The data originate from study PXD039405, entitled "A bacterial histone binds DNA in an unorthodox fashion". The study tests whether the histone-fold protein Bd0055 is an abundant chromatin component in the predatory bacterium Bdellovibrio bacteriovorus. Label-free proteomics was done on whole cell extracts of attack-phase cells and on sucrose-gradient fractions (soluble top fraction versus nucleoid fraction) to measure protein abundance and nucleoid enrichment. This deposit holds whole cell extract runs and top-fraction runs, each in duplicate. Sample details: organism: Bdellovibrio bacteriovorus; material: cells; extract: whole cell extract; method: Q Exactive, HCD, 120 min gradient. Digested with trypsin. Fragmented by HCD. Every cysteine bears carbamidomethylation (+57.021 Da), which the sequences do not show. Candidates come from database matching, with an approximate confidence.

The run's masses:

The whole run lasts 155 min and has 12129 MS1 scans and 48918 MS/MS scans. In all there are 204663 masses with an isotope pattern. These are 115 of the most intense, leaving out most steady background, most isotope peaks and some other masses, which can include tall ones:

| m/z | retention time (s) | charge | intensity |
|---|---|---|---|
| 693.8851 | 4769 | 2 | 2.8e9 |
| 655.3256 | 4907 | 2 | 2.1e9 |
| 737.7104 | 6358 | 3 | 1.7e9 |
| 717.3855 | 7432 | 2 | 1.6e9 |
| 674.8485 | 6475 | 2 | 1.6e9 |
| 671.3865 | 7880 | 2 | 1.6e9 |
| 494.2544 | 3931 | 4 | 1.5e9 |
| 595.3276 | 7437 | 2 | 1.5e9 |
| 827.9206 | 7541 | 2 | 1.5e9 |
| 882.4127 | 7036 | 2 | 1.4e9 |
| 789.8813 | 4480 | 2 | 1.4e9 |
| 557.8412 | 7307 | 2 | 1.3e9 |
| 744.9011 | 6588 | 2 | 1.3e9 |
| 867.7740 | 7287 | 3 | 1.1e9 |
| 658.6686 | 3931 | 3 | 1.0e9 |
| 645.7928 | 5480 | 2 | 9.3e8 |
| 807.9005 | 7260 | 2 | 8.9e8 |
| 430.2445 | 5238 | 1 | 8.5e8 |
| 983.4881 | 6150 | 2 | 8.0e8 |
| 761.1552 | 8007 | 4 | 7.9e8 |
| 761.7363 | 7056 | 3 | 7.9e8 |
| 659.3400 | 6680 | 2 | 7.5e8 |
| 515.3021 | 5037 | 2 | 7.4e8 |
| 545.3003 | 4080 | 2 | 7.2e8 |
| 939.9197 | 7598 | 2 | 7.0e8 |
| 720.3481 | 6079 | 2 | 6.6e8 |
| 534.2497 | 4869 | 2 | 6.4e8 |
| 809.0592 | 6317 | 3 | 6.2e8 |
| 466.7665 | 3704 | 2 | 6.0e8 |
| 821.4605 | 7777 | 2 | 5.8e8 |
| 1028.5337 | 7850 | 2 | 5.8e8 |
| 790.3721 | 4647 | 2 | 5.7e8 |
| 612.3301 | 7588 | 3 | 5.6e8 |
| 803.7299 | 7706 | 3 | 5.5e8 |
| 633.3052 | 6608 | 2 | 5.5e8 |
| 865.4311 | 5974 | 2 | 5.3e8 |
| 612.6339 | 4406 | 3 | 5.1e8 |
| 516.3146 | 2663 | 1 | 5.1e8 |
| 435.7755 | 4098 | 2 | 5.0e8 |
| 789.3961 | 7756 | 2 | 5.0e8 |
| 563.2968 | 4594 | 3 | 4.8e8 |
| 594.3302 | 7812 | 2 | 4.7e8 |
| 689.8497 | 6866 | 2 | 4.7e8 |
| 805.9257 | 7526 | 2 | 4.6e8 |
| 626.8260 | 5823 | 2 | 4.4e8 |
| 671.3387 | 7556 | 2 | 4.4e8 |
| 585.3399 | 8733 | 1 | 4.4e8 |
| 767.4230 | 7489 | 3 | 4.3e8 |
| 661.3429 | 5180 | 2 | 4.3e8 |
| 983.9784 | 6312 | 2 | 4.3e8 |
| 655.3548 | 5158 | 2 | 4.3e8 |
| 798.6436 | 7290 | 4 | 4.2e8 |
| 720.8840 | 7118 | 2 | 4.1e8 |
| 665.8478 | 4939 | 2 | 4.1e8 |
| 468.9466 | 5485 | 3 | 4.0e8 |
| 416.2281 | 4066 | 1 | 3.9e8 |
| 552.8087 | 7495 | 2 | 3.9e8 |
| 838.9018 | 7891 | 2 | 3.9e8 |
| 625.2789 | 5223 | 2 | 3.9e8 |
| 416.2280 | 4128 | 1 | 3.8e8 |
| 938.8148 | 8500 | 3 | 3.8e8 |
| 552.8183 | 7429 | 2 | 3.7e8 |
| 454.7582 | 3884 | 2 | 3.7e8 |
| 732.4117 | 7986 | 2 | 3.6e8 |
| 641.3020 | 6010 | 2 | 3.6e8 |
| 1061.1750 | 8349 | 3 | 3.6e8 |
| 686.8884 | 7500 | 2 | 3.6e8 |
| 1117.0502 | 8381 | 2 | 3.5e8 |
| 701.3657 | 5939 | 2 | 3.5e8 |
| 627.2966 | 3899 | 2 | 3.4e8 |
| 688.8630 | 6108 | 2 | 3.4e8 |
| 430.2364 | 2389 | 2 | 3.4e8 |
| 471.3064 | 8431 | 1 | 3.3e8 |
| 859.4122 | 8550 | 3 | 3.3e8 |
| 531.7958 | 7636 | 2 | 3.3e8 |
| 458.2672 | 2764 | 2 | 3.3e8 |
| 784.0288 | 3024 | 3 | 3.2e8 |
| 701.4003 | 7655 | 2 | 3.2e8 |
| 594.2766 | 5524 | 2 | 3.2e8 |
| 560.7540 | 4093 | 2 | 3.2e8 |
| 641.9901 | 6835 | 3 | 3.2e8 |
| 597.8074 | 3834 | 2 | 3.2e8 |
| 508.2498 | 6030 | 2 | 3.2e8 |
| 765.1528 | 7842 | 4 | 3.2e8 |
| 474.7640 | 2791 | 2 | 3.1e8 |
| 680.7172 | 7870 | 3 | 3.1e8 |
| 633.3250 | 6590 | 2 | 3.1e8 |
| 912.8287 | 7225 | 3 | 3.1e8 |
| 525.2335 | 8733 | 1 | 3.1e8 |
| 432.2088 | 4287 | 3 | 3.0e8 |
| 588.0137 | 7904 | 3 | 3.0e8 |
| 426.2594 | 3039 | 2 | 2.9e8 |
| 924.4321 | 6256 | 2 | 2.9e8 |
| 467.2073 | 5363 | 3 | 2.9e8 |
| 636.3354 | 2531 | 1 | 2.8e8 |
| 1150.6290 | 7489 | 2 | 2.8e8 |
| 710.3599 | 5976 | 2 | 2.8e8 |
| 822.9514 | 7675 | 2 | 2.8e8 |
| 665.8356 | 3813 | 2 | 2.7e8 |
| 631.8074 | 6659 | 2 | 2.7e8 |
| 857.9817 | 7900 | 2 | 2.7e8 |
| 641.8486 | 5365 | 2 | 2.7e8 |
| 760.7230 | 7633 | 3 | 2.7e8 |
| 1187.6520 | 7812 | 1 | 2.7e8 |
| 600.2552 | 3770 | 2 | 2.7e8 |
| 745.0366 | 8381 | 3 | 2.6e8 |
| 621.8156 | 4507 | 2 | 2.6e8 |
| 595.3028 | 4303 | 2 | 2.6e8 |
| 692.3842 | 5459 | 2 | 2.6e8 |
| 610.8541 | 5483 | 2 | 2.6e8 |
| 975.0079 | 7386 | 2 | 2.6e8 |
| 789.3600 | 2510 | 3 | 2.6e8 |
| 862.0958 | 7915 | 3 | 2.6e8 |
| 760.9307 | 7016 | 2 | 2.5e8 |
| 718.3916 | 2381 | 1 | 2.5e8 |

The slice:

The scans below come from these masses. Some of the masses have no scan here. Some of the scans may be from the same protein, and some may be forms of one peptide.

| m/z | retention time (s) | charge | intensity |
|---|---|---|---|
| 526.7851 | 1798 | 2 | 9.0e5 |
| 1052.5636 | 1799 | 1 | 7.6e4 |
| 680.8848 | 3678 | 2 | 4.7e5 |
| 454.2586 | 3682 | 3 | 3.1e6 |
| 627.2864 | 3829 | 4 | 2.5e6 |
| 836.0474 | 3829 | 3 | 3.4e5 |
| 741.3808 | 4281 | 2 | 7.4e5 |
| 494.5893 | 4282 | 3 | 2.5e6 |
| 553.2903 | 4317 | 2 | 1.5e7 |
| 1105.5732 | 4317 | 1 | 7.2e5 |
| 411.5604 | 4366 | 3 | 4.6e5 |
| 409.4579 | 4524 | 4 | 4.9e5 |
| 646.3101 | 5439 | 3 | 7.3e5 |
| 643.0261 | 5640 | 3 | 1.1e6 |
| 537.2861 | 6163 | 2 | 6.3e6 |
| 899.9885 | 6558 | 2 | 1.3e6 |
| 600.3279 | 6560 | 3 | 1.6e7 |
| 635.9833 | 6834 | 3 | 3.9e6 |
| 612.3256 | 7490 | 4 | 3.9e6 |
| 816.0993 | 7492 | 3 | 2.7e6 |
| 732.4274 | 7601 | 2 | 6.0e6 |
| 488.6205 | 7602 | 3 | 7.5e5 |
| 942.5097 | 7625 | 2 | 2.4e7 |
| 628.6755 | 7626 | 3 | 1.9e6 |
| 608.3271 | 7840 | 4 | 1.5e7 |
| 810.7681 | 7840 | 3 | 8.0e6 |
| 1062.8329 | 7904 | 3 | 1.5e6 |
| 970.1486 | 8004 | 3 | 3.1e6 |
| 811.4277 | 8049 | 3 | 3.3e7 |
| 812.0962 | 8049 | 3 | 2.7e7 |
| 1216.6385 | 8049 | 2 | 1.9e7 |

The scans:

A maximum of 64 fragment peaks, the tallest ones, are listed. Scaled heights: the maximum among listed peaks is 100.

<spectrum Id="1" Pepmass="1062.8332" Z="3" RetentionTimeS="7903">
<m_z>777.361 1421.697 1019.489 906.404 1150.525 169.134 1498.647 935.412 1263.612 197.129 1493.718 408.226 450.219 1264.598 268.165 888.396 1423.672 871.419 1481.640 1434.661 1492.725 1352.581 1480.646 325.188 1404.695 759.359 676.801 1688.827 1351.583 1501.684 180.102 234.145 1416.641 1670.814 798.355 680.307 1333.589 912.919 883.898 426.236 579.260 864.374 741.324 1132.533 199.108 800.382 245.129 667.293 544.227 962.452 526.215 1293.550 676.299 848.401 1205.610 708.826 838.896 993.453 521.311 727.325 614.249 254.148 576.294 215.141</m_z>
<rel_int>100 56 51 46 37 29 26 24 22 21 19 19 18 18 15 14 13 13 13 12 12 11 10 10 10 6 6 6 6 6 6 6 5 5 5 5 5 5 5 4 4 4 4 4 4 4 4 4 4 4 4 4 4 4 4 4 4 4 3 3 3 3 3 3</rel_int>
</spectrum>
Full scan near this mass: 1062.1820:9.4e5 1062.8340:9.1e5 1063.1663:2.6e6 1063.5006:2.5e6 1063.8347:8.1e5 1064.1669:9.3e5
Annotated peaks:
197.129	b2-CH4SO
199.108	PT internal
215.141	TL internal
234.145	y2
245.129	FP internal
268.165	PVA internal
325.188	PVAG internal
426.236	PVAGT internal
450.219	y4
544.227	PTESE internal
579.260	y5
667.293	b12-H2O++
676.299	b12++
680.307	y6
727.325	b6
759.359	y7-H2O
777.361	y7
798.355	b14++
838.896	b15-H2O++
864.374	b7
888.396	y8-H2O
906.404	y8
935.412	b8
962.452	b18++
1019.489	y9
1132.533	y10-H2O
1150.525	y10
1263.612	y11
1333.589	b12-H2O
1351.583	b12
1421.697	y13
1480.646	b13-H2O
1481.640	b13-H2O isotope
1492.725	y14
1493.718	y14 isotope
1498.647	b13
1670.814	y16-H2O
1688.827	y16
Candidate: LM[Oxidation]DFGFHAPTMSFPVAGTLMIEPTESESK (98%)
From: Glycine dehydrogenase (decarboxylating) (gcvP, Q6MPZ6)

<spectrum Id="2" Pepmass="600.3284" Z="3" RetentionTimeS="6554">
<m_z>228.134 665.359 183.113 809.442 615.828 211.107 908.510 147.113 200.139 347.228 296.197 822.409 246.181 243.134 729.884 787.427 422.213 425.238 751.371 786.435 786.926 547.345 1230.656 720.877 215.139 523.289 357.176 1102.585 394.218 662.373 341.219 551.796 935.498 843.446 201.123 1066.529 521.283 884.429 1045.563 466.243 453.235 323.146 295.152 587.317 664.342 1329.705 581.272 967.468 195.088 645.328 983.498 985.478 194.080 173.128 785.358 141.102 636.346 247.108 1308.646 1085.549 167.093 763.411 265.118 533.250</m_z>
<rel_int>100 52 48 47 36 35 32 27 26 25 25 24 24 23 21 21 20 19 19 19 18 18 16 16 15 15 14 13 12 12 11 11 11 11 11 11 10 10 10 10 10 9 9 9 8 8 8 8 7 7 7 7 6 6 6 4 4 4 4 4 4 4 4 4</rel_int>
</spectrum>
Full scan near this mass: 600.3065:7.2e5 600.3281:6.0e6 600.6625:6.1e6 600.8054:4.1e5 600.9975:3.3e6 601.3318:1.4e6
Annotated peaks:
147.113	y1
167.093	GH-CO internal
173.128	TV-CO internal
183.113	TV-H2O internal
195.088	GH internal
200.139	a2
201.123	TV internal
211.107	b2-NH3
215.139	y4-NH3++
228.134	b2
243.134	LE internal
246.181	y2
323.146	GAGH internal
341.219	b3
347.228	y3
357.176	NLE internal
453.235	b4-NH3
523.289	y9++
547.345	y5
551.796	y10++
587.317	y11++
615.828	y12++
662.373	y6
665.359	y13++
720.877	y14-H2O++
729.884	y14++
786.435	y15++
809.442	y7
843.446	y16++
908.510	y8
1045.563	y9
1085.549	y10-NH3
1102.585	y10
1230.656	y12
1329.705	y13
Candidate: LNLEVGAGHVFDTVTVK (99%)
From: Glycine dehydrogenase (decarboxylating) (gcvP, Q6MPZ6)

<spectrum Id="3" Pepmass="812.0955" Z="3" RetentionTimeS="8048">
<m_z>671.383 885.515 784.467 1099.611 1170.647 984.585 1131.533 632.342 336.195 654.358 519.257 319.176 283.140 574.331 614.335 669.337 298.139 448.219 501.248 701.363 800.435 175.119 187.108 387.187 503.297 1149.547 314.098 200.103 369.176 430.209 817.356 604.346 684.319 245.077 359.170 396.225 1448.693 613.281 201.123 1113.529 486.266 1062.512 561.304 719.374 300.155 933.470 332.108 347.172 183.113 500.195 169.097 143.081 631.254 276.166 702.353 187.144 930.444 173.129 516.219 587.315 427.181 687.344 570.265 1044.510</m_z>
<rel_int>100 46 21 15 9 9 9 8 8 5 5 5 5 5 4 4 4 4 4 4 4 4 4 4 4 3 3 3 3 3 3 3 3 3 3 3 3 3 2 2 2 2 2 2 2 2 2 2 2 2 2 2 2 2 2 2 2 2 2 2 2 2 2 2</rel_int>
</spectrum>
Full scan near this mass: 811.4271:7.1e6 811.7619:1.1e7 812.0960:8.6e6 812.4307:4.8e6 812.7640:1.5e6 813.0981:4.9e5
Annotated peaks:
143.081	b2
169.097	PA internal
173.129	LS-CO internal
175.119	y1
183.113	LS-H2O internal
187.108	SV internal
200.103	b3
201.123	LS internal
245.077	DE internal
276.166	y2
283.140	PAN internal
300.155	LAD internal
314.098	DES-H2O internal
319.176	a4
332.108	DES internal
336.195	y6++
347.172	b4
387.187	SLAD internal
396.225	LPAN internal
430.209	b5-H2O
448.219	b5
486.266	y4-NH3
501.248	b6-H2O
503.297	y4
519.257	b6
574.331	y5
604.346	a7
614.335	b7-H2O
632.342	b7
654.358	y6-NH3
671.383	y6
701.363	b8-H2O
719.374	b8
784.467	y7
800.435	b9-H2O
885.515	y8
933.470	b10
984.585	y9
1062.512	b11
1099.611	y10
1131.533	b12-H2O
1149.547	b12
1170.647	y11
1448.693	b15
Candidate: AAGFTALSVDESLADVTLPANLTR via the M+2 peak (99%)
From: Glycine dehydrogenase (decarboxylating) (gcvP, Q6MPZ6)

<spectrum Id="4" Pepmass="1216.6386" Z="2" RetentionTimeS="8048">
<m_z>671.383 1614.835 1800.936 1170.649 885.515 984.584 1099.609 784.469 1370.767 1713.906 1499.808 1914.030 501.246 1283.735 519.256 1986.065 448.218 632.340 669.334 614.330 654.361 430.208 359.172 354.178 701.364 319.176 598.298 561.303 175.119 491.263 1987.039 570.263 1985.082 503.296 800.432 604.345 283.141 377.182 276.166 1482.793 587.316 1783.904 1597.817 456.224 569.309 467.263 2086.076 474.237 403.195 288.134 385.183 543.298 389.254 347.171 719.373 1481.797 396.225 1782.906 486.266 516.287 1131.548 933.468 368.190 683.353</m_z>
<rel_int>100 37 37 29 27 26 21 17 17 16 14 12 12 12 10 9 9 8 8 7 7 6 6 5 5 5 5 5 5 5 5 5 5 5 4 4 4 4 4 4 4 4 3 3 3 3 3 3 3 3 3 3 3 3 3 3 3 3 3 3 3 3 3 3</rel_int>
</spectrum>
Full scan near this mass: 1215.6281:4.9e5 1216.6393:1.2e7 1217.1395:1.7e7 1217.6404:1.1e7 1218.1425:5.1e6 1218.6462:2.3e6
Annotated peaks:
175.119	y1
276.166	y2
283.141	PAN internal
319.176	a4
347.171	b4
377.182	AGFT internal
389.254	y3
396.225	LPAN internal
430.208	b5-H2O
448.218	b5
486.266	y4-NH3
491.263	a6
501.246	b6-H2O
503.296	y4
519.256	b6
604.345	a7
614.330	b7-H2O
632.340	b7
654.361	y6-NH3
671.383	y6
701.364	b8-H2O
719.373	b8
784.469	y7
800.432	b9-H2O
885.515	y8
933.468	b10
984.584	y9
1099.609	y10
1170.649	y11
1283.735	y12
1370.767	y13
1481.797	y14-H2O
1482.793	y14-NH3
1499.808	y14
1597.817	y15-NH3
1614.835	y15
1713.906	y16
1783.904	y17-NH3
1800.936	y17
1914.030	y18
Candidate: AAGFTALSVDESLADVTLPANLTR (99%)
From: Glycine dehydrogenase (decarboxylating) (gcvP, Q6MPZ6)

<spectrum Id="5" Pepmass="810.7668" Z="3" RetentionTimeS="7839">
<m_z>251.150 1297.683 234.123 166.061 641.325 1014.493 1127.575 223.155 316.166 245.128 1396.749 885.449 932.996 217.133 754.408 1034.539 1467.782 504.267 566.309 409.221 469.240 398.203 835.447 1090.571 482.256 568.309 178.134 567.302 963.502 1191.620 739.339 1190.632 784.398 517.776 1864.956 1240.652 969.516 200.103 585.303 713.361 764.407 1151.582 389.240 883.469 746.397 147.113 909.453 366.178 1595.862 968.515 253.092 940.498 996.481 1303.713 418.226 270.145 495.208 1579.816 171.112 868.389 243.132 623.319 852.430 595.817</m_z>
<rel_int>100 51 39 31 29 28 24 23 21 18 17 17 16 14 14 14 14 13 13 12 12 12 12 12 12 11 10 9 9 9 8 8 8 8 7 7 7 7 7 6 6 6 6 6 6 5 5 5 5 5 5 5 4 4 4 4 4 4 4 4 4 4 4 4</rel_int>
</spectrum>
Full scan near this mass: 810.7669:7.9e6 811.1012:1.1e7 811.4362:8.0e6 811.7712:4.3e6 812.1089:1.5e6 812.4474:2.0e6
Annotated peaks:
147.113	y1
171.112	AV internal
200.103	AQ internal
217.133	PF-CO internal
223.155	a2
243.132	IE internal
245.128	PF internal
251.150	b2
253.092	HD internal
270.145	APT internal
316.166	PFA internal
366.178	IHD internal
389.240	y3
398.203	PTAQ internal
409.221	b8-H2O++
418.226	b8++
469.240	PTAQA internal
482.256	b9++
504.267	y4
517.776	b10++
566.309	b5
567.302	b11++
568.309	PTAQAV internal
585.303	PFAPTA internal
595.817	b12++
623.319	y5-H2O
641.325	y5
746.397	b7-H2O
754.408	y6
764.407	b7
835.447	b8
885.449	y7
932.996	y17++
963.502	b9
968.515	y18++
996.481	y8-H2O
1014.493	y8
1034.539	b10
1090.571	y20++
1127.575	y9
1190.632	b12
1240.652	y10
1297.683	y11
1303.713	b13
1396.749	y12
1467.782	y13
1595.862	y14
Candidate: LHPFAPTAQAVGLIEMIHDLEK (99%)
From: Glycine dehydrogenase (decarboxylating) (gcvP, Q6MPZ6)

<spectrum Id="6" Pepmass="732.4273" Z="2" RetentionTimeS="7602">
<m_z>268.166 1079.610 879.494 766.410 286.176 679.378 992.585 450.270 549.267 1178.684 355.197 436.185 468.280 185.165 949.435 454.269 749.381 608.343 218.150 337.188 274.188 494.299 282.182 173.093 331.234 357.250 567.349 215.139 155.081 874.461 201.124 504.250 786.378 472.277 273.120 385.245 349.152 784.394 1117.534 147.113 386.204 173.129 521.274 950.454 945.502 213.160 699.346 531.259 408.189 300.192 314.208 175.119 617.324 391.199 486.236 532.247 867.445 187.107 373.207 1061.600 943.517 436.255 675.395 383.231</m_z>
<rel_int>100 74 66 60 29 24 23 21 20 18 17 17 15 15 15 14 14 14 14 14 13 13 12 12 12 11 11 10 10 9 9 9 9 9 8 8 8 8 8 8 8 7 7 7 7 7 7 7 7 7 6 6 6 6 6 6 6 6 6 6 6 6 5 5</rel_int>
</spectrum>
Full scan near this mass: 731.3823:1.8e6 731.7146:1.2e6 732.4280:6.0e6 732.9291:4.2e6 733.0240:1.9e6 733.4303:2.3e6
Annotated peaks:
147.113	y1
155.081	b2-H2O
173.093	b2
185.165	LV-CO internal
187.107	VS internal
201.124	y2-NH3
213.160	LV internal
215.139	TL internal
218.150	y2
268.166	b3-H2O
273.120	SAN internal
282.182	LVS-H2O internal
286.176	b3
300.192	LVS internal
314.208	y3-NH3
331.234	y3
349.152	ANY internal
357.250	a4
385.245	b4
386.204	LSAN internal
391.199	NYI internal
436.185	SANY internal
454.269	b5-H2O
472.277	b5
494.299	y4
567.349	b6-H2O
608.343	y5
679.378	y6
749.381	y7-NH3
766.410	y7
879.494	y8
992.585	y9
1061.600	y10-H2O
1079.610	y10
1178.684	y11
Candidate: ATLVSILSANYIAK (99%)
From: Glycine dehydrogenase (decarboxylating) (gcvP, Q6MPZ6)

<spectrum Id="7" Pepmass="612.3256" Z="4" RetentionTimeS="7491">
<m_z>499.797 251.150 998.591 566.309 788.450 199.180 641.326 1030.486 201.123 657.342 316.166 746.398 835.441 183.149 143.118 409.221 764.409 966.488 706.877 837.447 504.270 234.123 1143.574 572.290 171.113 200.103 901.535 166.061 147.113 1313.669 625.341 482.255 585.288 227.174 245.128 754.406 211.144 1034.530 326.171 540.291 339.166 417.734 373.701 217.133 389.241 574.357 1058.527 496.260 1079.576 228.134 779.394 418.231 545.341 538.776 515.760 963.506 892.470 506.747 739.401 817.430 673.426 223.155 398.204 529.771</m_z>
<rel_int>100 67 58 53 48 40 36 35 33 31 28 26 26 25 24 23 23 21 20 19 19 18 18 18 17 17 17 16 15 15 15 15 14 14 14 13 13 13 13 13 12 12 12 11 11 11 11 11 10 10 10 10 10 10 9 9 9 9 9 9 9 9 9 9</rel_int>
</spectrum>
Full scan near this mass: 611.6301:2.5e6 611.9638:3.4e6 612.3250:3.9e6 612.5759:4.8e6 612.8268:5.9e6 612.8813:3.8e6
Relative to scan 5, this peptide measures about 15.99 Da heavier. The peaks in common include that scan's b9, b9++, b10, y1, y3, y4, y5 and y6. Moved by the same mass: scan 5's y8 to 1030.486, y9 to 1143.574, y11 to 1313.669.
Annotated peaks:
143.118	AV-CO internal
147.113	y1
171.113	AV internal
200.103	AQ internal
217.133	PF-CO internal
223.155	a2
228.134	AVG internal
245.128	PF internal
251.150	b2
316.166	PFA internal
373.701	b7-H2O++
389.241	y3
398.204	PTAQ internal
409.221	b8-H2O++
418.231	b8++
482.255	b9++
504.270	y4
506.747	y8-H2O++
540.291	y9-CH4SO++
566.309	b5
572.290	y9++
625.341	y11-CH4SO++
641.326	y5
657.342	y11++
706.877	y12++
746.398	b7-H2O
754.406	y6
764.409	b7
817.430	b8-H2O
835.441	b8
837.447	y7-CH4SO
892.470	y16++
963.506	b9
966.488	y8-CH4SO
1030.486	y8
1034.530	b10
1079.576	y9-CH4SO
1143.574	y9
1313.669	y11
Candidate: LHPFAPTAQAVGLIEM[Oxidation]IHDLEK (99%)
From: Glycine dehydrogenase (decarboxylating) (gcvP, Q6MPZ6)
Apparently also in the isolation window: IIPLDVSQVLK (2+, m/z 612.88): b2 227.174, y5 574.357, y6 673.426, y7 788.450, y8 901.535, y9 998.591

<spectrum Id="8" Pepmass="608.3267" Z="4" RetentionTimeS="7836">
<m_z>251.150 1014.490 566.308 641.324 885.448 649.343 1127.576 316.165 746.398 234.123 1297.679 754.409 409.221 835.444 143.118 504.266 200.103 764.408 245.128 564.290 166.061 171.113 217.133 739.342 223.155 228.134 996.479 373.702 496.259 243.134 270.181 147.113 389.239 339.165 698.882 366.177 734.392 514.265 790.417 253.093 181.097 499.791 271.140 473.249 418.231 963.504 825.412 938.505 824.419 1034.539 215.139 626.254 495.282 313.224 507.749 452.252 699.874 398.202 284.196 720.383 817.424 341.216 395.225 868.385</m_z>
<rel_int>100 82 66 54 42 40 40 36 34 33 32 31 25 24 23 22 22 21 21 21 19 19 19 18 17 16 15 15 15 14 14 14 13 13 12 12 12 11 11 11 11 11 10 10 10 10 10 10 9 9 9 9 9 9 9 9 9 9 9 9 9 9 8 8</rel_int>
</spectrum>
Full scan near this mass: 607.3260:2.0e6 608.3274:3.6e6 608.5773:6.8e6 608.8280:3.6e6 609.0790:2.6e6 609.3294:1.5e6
The same neutral mass as scan 5, in a different charge state and at about the same time. Recurring here: scan 5's y3, y4, y5, y6, y7, y8, y9 and y11.
Annotated peaks:
143.118	AV-CO internal
147.113	y1
171.113	AV internal
200.103	AQ internal
215.139	IE-CO internal
217.133	PF-CO internal
223.155	a2
228.134	AVG internal
243.134	IE internal
245.128	PF internal
251.150	b2
253.093	HD internal
270.181	VGL internal
271.140	AQA internal
284.196	GLI internal
316.165	PFA internal
341.216	AVGL internal
366.177	IHD internal
373.702	b7-H2O++
389.239	y3
398.202	PTAQ internal
409.221	b8-H2O++
418.231	b8++
473.249	b9-H2O++
504.266	y4
507.749	y8++
514.265	PFAPT internal
564.290	y9++
566.308	b5
641.324	y5
649.343	y11++
698.882	y12++
734.392	y13++
746.398	b7-H2O
754.409	y6
764.408	b7
835.444	b8
885.448	y7
963.504	b9
996.479	y8-H2O
1014.490	y8
1034.539	b10
1127.576	y9
1297.679	y11
Candidate: LHPFAPTAQAVGLIEMIHDLEK (99%)
From: Glycine dehydrogenase (decarboxylating) (gcvP, Q6MPZ6)

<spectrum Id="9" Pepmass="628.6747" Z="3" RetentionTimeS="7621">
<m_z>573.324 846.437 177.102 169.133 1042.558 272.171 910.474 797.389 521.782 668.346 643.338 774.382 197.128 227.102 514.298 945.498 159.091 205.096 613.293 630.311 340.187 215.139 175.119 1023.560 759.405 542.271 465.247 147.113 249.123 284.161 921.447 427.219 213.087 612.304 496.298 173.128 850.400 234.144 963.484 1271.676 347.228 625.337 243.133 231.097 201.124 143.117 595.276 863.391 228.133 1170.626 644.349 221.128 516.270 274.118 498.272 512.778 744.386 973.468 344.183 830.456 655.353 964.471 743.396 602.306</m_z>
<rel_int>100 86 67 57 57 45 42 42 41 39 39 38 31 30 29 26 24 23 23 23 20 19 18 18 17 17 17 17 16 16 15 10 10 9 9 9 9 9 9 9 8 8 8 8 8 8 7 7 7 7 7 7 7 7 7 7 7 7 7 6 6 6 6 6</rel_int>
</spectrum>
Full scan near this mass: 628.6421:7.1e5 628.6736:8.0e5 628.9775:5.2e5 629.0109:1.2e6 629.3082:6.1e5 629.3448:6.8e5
Annotated peaks:
147.113	y1
159.091	imm(W)
228.133	b2
234.144	y2
284.161	PVS internal
340.187	PEI internal
344.183	TEL internal
347.228	y3
427.219	PEIS internal
512.778	y9-H2O++
521.782	y9++
573.324	y5
612.304	b6-H2O
630.311	b6
743.396	b7
759.405	y6
846.437	y7
945.498	y8
1042.558	y9
Candidate: LNATTELVPVSWPEISK (99%)
From: Glycine dehydrogenase (decarboxylating) (gcvP, Q6MPZ6)

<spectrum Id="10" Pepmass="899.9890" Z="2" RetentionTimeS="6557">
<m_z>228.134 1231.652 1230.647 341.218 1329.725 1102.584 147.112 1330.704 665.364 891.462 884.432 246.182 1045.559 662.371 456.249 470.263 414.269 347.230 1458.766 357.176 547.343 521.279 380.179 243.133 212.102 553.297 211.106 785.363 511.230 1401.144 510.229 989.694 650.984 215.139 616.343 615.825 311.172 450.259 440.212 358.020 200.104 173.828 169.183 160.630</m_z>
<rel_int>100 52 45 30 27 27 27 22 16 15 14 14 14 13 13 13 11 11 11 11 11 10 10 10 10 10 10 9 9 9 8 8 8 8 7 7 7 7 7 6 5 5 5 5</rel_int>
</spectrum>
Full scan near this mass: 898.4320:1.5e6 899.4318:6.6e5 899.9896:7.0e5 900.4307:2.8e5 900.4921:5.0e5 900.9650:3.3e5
The same neutral mass as scan 2, at another charge and at about the same time. The peaks in common include scan 2's y5, y6, y9, y10, y12, y12++, y13 and y13++.
Annotated peaks:
147.112	y1
211.106	b2-NH3
215.139	LE-CO internal
228.134	b2
243.133	LE internal
246.182	y2
341.218	b3
347.230	y3
357.176	NLE internal
470.263	b4
547.343	y5
615.825	y12++
662.371	y6
665.364	y13++
891.462	b9
1045.559	y9
1102.584	y10
1230.647	y12
1231.652	y12 isotope
1329.725	y13
1458.766	y14
Candidate: LNLEVGAGHVFDTVTVK (99%)
From: Glycine dehydrogenase (decarboxylating) (gcvP, Q6MPZ6)

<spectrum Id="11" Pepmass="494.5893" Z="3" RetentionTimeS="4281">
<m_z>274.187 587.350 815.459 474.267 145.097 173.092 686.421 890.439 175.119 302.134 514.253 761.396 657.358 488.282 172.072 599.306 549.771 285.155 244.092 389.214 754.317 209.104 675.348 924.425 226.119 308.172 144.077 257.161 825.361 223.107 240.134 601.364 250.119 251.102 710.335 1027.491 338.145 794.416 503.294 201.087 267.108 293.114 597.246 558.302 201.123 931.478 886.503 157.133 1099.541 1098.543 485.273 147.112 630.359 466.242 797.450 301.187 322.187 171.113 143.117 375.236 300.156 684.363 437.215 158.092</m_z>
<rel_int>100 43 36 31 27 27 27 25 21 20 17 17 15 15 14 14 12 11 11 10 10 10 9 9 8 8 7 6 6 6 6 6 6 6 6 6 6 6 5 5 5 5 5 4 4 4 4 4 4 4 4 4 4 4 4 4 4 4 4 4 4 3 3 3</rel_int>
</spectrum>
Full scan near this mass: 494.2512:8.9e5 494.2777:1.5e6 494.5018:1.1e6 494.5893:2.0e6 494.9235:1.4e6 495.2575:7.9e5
Annotated peaks:
143.117	GL-CO internal
144.077	a2
158.092	y1-NH3
171.113	GL internal
172.072	b2
175.119	y1
209.104	AH internal
257.161	a3
267.108	HE internal
274.187	y2
285.155	b3
301.187	y5++
308.172	VAH internal
338.145	AHE internal
389.214	y3
437.215	y7-NH3++
488.282	y4
514.253	y8++
549.771	y9++
599.306	y10++
601.364	y5
675.348	y12-H2O++
684.363	y12++
761.396	y6
890.439	y7
1027.491	y8
1098.543	y9
1099.541	y9 isotope
Candidate: NGLVAHECIVDVR (99%)
From: Glycine dehydrogenase (decarboxylating) (gcvP, Q6MPZ6)

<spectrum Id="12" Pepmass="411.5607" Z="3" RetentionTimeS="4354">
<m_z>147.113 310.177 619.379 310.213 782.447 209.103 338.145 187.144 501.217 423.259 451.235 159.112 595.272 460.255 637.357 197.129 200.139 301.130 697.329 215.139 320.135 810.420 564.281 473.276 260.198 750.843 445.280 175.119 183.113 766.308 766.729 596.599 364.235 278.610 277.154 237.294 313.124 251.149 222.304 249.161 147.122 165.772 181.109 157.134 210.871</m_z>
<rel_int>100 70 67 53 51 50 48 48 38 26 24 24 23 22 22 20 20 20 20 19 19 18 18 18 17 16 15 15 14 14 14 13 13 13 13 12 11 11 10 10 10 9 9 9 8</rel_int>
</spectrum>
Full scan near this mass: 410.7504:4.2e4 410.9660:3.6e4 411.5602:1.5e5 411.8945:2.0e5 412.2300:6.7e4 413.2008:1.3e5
Annotated peaks:
147.113	y1
215.139	a2
310.177	y2
310.213	PVL internal
320.135	EAH-H2O internal
338.145	EAH internal
423.259	y3
451.235	b4
460.255	y7++
473.276	YPVL internal
619.379	y5
782.447	y6
810.420	b7
Candidate: LEAHYPVLYK (99%)
From: Glycine dehydrogenase (decarboxylating) (gcvP, Q6MPZ6)

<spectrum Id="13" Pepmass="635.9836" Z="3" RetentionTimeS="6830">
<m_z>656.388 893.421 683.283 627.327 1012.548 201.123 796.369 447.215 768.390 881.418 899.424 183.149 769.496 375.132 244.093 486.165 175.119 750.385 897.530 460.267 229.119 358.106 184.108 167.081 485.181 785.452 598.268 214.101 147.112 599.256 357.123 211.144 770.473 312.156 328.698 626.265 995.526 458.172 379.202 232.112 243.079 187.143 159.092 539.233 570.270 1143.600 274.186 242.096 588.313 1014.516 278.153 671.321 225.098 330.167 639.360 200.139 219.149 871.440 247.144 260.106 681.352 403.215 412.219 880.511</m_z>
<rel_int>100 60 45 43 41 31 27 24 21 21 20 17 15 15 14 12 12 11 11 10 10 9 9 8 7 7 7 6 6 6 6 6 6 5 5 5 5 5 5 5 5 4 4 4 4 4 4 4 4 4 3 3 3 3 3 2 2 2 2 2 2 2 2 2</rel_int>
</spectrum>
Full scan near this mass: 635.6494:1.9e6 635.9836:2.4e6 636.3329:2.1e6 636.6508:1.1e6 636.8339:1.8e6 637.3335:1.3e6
Annotated peaks:
147.112	y1
183.149	IP-CO internal
201.123	a2
211.144	IP internal
225.098	HS internal
229.119	b2
278.153	y2
312.156	b3-H2O
330.167	b3
379.202	y3
447.215	y8++
539.233	y4
626.265	y5
681.352	b6
683.283	y6
750.385	b7-H2O
768.390	b7
796.369	y7
871.440	a8
881.418	b8-H2O
893.421	y8
899.424	b8
Candidate: DLTLTHSMIPLGSCTMK via the M+1 peak (70%); else DITLTHSMIPLGSCTMK via the M+1 peak (25%)
Leucine and isoleucine cannot be told apart here.
From: Glycine dehydrogenase (decarboxylating) (gcvP, Q6MPZ6)

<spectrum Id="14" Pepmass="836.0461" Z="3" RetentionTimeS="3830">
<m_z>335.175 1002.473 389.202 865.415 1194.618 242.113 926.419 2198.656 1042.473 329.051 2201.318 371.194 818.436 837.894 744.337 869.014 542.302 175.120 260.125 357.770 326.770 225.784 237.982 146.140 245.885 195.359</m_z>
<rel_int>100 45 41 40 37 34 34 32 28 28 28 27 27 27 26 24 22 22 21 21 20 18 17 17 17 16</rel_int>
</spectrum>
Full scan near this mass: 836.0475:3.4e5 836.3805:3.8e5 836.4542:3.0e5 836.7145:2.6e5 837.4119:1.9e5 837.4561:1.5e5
Annotated peaks:
175.120	y1
242.113	b3-H2O
260.125	b3
744.337	y12++
865.415	y7
926.419	y15++
1002.473	y8
1042.473	y17++
Candidate: STAYMTHQVFNSHHSETEMLR (90%)
From: Glycine dehydrogenase (decarboxylating) (gcvP, Q6MPZ6)

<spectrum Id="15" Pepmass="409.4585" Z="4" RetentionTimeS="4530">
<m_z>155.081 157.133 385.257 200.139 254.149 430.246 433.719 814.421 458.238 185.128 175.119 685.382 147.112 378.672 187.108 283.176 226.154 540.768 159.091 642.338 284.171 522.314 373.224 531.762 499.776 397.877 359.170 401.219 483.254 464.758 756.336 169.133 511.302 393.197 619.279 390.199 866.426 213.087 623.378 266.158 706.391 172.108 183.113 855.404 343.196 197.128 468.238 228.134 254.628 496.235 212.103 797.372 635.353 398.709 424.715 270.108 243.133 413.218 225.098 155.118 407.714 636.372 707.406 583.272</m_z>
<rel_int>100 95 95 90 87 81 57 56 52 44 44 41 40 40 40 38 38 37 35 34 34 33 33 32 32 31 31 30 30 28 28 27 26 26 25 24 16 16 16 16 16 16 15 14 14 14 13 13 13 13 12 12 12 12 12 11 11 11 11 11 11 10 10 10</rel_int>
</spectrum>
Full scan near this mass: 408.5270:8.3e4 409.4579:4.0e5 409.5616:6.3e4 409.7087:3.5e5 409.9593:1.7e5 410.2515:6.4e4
Annotated peaks:
147.112	y1
155.081	b2
226.154	a3
254.149	b3
266.158	y2-H2O
270.108	GPD internal
284.171	y2
373.224	a4
390.199	y6++
393.197	y10+++
401.219	b4
424.715	y7-H2O++
430.246	a5
433.719	y7++
458.238	b5
483.254	y8++
496.235	HMNL internal
511.302	y4
531.762	y9-H2O++
540.768	y9++
642.338	y5
866.426	y7
Candidate: PGVFGPDVSHMNLHK (99%)
From: Glycine dehydrogenase (decarboxylating) (gcvP, Q6MPZ6)

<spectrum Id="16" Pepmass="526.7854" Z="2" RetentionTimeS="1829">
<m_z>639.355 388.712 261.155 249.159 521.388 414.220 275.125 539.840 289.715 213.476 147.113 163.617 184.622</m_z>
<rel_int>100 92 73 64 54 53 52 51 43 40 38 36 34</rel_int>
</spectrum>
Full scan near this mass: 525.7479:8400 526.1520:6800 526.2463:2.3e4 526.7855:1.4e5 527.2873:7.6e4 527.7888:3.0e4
Annotated peaks:
147.113	y1
249.159	a2
261.155	y2
275.125	HH internal
388.712	y6++
639.355	y5
Candidate: YIHHLQNK (95%)
From: Glycine dehydrogenase (decarboxylating) (gcvP, Q6MPZ6)

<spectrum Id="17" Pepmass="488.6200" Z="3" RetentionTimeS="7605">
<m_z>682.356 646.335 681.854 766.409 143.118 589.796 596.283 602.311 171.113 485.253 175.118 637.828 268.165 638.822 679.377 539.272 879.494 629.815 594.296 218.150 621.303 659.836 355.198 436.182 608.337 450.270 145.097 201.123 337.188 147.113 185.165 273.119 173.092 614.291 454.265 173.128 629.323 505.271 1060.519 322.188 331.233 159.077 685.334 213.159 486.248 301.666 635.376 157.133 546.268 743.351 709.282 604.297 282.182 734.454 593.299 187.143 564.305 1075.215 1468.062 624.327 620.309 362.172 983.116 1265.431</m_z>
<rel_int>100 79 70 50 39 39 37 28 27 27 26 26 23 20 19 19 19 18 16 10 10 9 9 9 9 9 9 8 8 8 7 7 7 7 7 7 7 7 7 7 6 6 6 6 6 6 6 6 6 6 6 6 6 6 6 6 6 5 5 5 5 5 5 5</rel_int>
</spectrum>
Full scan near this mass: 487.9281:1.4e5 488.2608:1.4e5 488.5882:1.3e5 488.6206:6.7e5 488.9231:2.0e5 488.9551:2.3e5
The same neutral mass as scan 6, at another charge and at about the same time. Shared peaks include that scan's b2, y1, y2, y3, y5, y6, y7 and y8.
Annotated peaks:
145.097	a2
147.113	y1
173.092	b2
201.123	y2-NH3
218.150	y2
268.165	b3-H2O
331.233	y3
454.265	b5-H2O
608.337	y5
679.377	y6
766.409	y7
879.494	y8
Candidate: ATLVSILSANYIAK (99%)
From: Glycine dehydrogenase (decarboxylating) (gcvP, Q6MPZ6)

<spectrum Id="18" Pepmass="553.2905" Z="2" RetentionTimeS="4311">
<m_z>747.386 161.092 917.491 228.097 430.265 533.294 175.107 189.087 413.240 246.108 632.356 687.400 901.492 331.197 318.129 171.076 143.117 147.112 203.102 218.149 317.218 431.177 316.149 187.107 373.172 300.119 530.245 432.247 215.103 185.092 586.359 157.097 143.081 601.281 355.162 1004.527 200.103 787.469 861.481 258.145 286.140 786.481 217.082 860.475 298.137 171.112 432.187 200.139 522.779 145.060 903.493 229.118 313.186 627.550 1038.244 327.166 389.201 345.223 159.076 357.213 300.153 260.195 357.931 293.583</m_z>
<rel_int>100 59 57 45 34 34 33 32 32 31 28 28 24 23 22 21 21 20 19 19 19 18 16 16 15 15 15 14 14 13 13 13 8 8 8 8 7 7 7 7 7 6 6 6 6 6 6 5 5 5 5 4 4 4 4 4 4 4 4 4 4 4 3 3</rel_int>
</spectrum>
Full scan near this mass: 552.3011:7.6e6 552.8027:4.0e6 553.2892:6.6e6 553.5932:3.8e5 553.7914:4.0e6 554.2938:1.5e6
Annotated peaks:
143.117	GI-CO internal
145.060	SG internal
147.112	y1
161.092	a2
171.076	b2-H2O
171.112	GI internal
187.107	DV-CO internal
189.087	b2
200.139	y2-H2O
215.103	DV internal
217.082	TD internal
218.149	y2
228.097	b3-H2O
229.118	ID internal
246.108	b3
258.145	y5-H2O++
286.140	GID internal
298.137	DVT-H2O internal
316.149	DVT internal
317.218	y3
373.172	SGID internal
431.177	DVTD internal
432.247	y4
533.294	y5
632.356	y6
747.386	y7
860.475	y8
917.491	y9
1004.527	y10
Candidate: TSGIDVTDVAK (99%)
From: Glycine dehydrogenase (decarboxylating) (gcvP, Q6MPZ6)

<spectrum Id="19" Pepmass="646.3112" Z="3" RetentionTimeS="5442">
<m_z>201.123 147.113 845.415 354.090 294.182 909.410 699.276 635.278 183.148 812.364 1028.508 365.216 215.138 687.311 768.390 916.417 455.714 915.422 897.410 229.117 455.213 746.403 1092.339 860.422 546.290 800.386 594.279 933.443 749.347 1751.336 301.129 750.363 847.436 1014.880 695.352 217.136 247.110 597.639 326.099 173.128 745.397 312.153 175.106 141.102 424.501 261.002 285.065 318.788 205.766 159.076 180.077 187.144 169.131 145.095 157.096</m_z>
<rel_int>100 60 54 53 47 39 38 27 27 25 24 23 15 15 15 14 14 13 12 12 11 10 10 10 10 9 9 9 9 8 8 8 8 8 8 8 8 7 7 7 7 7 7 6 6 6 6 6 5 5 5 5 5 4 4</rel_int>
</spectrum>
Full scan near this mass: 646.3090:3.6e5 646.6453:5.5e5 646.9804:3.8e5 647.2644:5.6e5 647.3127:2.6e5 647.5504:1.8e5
Annotated peaks:
147.113	y1
187.144	LT-CO internal
201.123	a2
215.138	LT internal
229.117	b2
312.153	b3-H2O
455.213	y8++
635.278	y6-CH4SO
699.276	y6
750.363	b7-H2O
768.390	b7
812.364	y7
845.415	y8-CH4SO
897.410	b8-H2O
909.410	y8
915.422	b8
916.417	b8 isotope
1028.508	b9
Candidate: DLTLTHSM[Oxidation]IPLGSCTM[Oxidation]K (45%); else DITLTHSM[Oxidation]IPLGSCTM[Oxidation]K (45%)
Leucine and isoleucine cannot be told apart here.
From: Glycine dehydrogenase (decarboxylating) (gcvP, Q6MPZ6)

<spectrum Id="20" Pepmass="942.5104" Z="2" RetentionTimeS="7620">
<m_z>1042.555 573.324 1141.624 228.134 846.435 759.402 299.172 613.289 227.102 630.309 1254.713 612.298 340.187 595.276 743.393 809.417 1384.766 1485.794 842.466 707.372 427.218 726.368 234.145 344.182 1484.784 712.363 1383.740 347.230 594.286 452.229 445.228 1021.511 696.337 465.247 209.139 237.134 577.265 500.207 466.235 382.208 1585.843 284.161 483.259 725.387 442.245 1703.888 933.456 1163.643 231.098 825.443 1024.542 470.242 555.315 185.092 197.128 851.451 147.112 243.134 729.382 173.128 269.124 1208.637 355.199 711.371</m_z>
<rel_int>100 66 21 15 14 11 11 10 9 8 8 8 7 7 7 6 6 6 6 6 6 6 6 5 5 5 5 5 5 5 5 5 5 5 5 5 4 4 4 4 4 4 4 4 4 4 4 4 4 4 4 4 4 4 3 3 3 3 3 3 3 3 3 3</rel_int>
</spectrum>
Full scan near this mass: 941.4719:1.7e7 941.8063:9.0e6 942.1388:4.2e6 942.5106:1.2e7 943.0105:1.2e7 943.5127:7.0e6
Same neutral mass as scan 9, in a different charge state and at about the same time. Recurring here: that scan's b7, y1, y2, y3, y5, y6, y7 and y9.
Annotated peaks:
147.112	y1
197.128	VP internal
227.102	PE internal
228.134	b2
231.098	TE internal
234.145	y2
243.134	EL internal
284.161	PVS internal
299.172	b3
340.187	PEI internal
344.182	TEL internal
347.230	y3
382.208	b4-H2O
427.218	PEIS internal
445.228	TTEL internal
470.242	PVSW internal
483.259	b5-H2O
555.315	y5-H2O
573.324	y5
612.298	b6-H2O
630.309	b6
696.337	PVSWPE internal
725.387	b7-H2O
726.368	b7-NH3
743.393	b7
759.402	y6
842.466	b8
846.435	y7
1024.542	y9-H2O
1042.555	y9
1141.624	y10
1254.713	y11
1383.740	y12
1585.843	y14
Candidate: LNATTELVPVSWPEISK (99%)
From: Glycine dehydrogenase (decarboxylating) (gcvP, Q6MPZ6)

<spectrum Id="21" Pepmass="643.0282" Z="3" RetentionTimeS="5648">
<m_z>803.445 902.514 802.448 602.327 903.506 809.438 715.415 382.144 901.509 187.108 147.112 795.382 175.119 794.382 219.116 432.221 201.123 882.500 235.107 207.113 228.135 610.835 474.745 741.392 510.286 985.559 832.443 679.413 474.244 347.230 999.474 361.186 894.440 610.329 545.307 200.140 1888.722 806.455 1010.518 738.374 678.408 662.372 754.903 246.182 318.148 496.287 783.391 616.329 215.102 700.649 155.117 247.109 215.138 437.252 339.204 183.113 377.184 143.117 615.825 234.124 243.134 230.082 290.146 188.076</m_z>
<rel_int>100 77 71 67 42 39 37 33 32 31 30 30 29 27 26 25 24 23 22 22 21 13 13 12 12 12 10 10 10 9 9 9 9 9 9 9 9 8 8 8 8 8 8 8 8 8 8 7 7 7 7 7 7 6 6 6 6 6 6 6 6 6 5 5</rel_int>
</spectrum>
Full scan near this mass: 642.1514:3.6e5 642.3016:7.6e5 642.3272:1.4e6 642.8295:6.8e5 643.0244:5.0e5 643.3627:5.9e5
Against scan 10, this peptide measures about 128.10 Da heavier. The peaks in common include scan 10's y1, y2, y3, y6 and y12++.
Annotated peaks:
147.112	y1
215.138	y4-NH3++
246.182	y2
339.204	b3-NH3
347.230	y3
510.286	b10++
615.825	y12++
616.329	y12++ isotope
662.372	y6
679.413	b6-H2O
741.392	b14++
809.438	y7
832.443	b16-H2O++
882.500	b9
Candidate: KLNLEVGAGHVFDTVTVK (95%)
From: Glycine dehydrogenase (decarboxylating) (gcvP, Q6MPZ6)

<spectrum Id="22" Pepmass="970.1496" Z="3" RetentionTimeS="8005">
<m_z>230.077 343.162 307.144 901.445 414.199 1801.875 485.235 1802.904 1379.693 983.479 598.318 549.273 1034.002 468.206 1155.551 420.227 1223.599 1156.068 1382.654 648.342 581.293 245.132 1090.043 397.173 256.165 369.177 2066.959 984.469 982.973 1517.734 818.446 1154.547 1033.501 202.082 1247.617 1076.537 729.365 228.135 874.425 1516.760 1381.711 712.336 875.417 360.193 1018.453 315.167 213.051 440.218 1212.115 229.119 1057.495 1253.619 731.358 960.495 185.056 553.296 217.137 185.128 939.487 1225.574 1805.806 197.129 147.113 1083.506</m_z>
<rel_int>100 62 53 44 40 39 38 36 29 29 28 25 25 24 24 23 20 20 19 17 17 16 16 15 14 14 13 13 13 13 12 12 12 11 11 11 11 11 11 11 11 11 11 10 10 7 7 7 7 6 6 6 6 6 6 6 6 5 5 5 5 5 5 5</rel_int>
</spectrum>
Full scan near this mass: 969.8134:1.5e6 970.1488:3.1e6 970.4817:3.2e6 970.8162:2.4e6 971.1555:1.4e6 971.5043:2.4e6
Annotated peaks:
147.113	y1
185.128	LA internal
202.082	a2
213.051	b2-NH3
217.137	LM-CO internal
228.135	NL internal
229.119	VE internal
230.077	b2
245.132	LM internal
256.165	LAA internal
307.144	y2
315.167	a3
343.162	b3
397.173	b4-NH3
414.199	b4
420.227	y3
468.206	b5-NH3
485.235	b5
549.273	y4
581.293	b6-NH3
598.318	b6
648.342	y5
712.336	b7-NH3
729.365	b7
818.446	y7
901.445	y16++
982.973	y17++
983.479	y17++ isotope
1033.501	y18++
1034.002	y18++ isotope
1076.537	y9
1090.043	y19++
1155.551	y20++
1212.115	y21++
1223.599	y10
1247.617	y22++
1379.693	y12
1516.760	y13
1801.875	y16
Candidate: DNLAALMITYPSTHGVFEEGIVEICK via the M+1 peak (99%)
From: Glycine dehydrogenase (decarboxylating) (gcvP, Q6MPZ6)

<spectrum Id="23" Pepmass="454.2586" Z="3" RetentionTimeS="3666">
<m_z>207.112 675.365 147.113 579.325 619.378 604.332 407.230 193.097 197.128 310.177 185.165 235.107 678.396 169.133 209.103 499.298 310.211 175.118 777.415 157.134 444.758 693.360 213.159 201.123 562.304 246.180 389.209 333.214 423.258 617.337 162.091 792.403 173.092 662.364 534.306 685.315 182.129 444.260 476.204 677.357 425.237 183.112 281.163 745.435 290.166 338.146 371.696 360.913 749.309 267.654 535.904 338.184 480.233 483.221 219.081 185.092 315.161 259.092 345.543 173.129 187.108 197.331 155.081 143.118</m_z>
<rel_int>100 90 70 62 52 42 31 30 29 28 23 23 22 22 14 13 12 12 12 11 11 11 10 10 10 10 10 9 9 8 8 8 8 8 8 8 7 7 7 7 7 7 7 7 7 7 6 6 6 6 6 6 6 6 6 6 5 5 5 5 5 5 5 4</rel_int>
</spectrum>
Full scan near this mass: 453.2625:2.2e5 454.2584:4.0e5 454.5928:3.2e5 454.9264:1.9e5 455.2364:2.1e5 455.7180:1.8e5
Compared with scan 12, this peptide measures about 128.09 Da heavier. Shared peaks include that scan's y1, y2, y3 and y5. Moved by the same mass: scan 12's b4 to 579.325 (b5 here).
Annotated peaks:
147.113	y1
281.163	b5-H2O++
290.166	b5++
310.177	y2
310.211	PVL internal
338.146	EAH internal
371.696	b6++
423.258	y3
425.237	b4-NH3
562.304	b5-NH3
579.325	b5
619.378	y5
Candidate: KLEAHYPVLYK (95%)
From: Glycine dehydrogenase (decarboxylating) (gcvP, Q6MPZ6)

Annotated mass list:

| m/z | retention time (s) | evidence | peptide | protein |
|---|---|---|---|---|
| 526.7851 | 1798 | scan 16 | YIHHLQNK | gcvP |
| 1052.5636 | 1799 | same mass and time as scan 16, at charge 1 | YIHHLQNK | gcvP |
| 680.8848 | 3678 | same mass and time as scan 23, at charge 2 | KLEAHYPVLYK | gcvP |
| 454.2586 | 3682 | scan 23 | KLEAHYPVLYK | gcvP |
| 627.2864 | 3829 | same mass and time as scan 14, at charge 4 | STAYMTHQVFNSHHSETEMLR | gcvP |
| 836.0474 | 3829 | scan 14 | STAYMTHQVFNSHHSETEMLR | gcvP |
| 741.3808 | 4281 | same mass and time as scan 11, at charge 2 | NGLVAHECIVDVR | gcvP |
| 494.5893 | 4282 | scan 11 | NGLVAHECIVDVR | gcvP |
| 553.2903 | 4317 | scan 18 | TSGIDVTDVAK | gcvP |
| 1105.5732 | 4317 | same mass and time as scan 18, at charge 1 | TSGIDVTDVAK | gcvP |
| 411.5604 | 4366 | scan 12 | LEAHYPVLYK | gcvP |
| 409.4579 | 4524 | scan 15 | PGVFGPDVSHMNLHK | gcvP |
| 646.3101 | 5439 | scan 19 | DLTLTHSM[Oxidation]IPLGSCTM[Oxidation]K (I or L uncertain) | gcvP |
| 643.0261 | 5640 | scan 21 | KLNLEVGAGHVFDTVTVK | gcvP |
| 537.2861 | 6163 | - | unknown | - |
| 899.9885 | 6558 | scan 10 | LNLEVGAGHVFDTVTVK | gcvP |
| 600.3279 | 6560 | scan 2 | LNLEVGAGHVFDTVTVK | gcvP |
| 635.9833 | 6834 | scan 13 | DLTLTHSMIPLGSCTMK via the M+1 peak (I or L uncertain) | gcvP |
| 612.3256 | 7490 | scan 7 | LHPFAPTAQAVGLIEM[Oxidation]IHDLEK | gcvP |
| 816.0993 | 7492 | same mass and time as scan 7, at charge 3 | LHPFAPTAQAVGLIEM[Oxidation]IHDLEK | gcvP |
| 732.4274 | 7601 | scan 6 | ATLVSILSANYIAK | gcvP |
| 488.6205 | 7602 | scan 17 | ATLVSILSANYIAK | gcvP |
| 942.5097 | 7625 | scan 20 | LNATTELVPVSWPEISK | gcvP |
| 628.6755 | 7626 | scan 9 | LNATTELVPVSWPEISK | gcvP |
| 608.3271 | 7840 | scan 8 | LHPFAPTAQAVGLIEMIHDLEK | gcvP |
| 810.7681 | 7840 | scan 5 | LHPFAPTAQAVGLIEMIHDLEK | gcvP |
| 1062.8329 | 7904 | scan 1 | LM[Oxidation]DFGFHAPTMSFPVAGTLMIEPTESESK | gcvP |
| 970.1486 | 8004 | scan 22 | DNLAALMITYPSTHGVFEEGIVEICK via the M+1 peak | gcvP |
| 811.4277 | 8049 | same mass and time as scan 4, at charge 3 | AAGFTALSVDESLADVTLPANLTR | gcvP |
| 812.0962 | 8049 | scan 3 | AAGFTALSVDESLADVTLPANLTR via the M+2 peak | gcvP |
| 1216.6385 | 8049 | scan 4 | AAGFTALSVDESLADVTLPANLTR | gcvP |

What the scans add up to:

- Scans 1, 2, 3, 4, 5, 6, 7, 8, 9, 10, 11, 12, 13, 14, 15, 16, 17, 18, 19, 20, 21, 22 and 23: 16 peptides of Glycine dehydrogenase (decarboxylating) (gcvP, Q6MPZ6). These scans cover residues 375-392, 443-551, 641-666, 691-705, 778-802, 805-817, 822-832 and 834-862 of its 958 residues.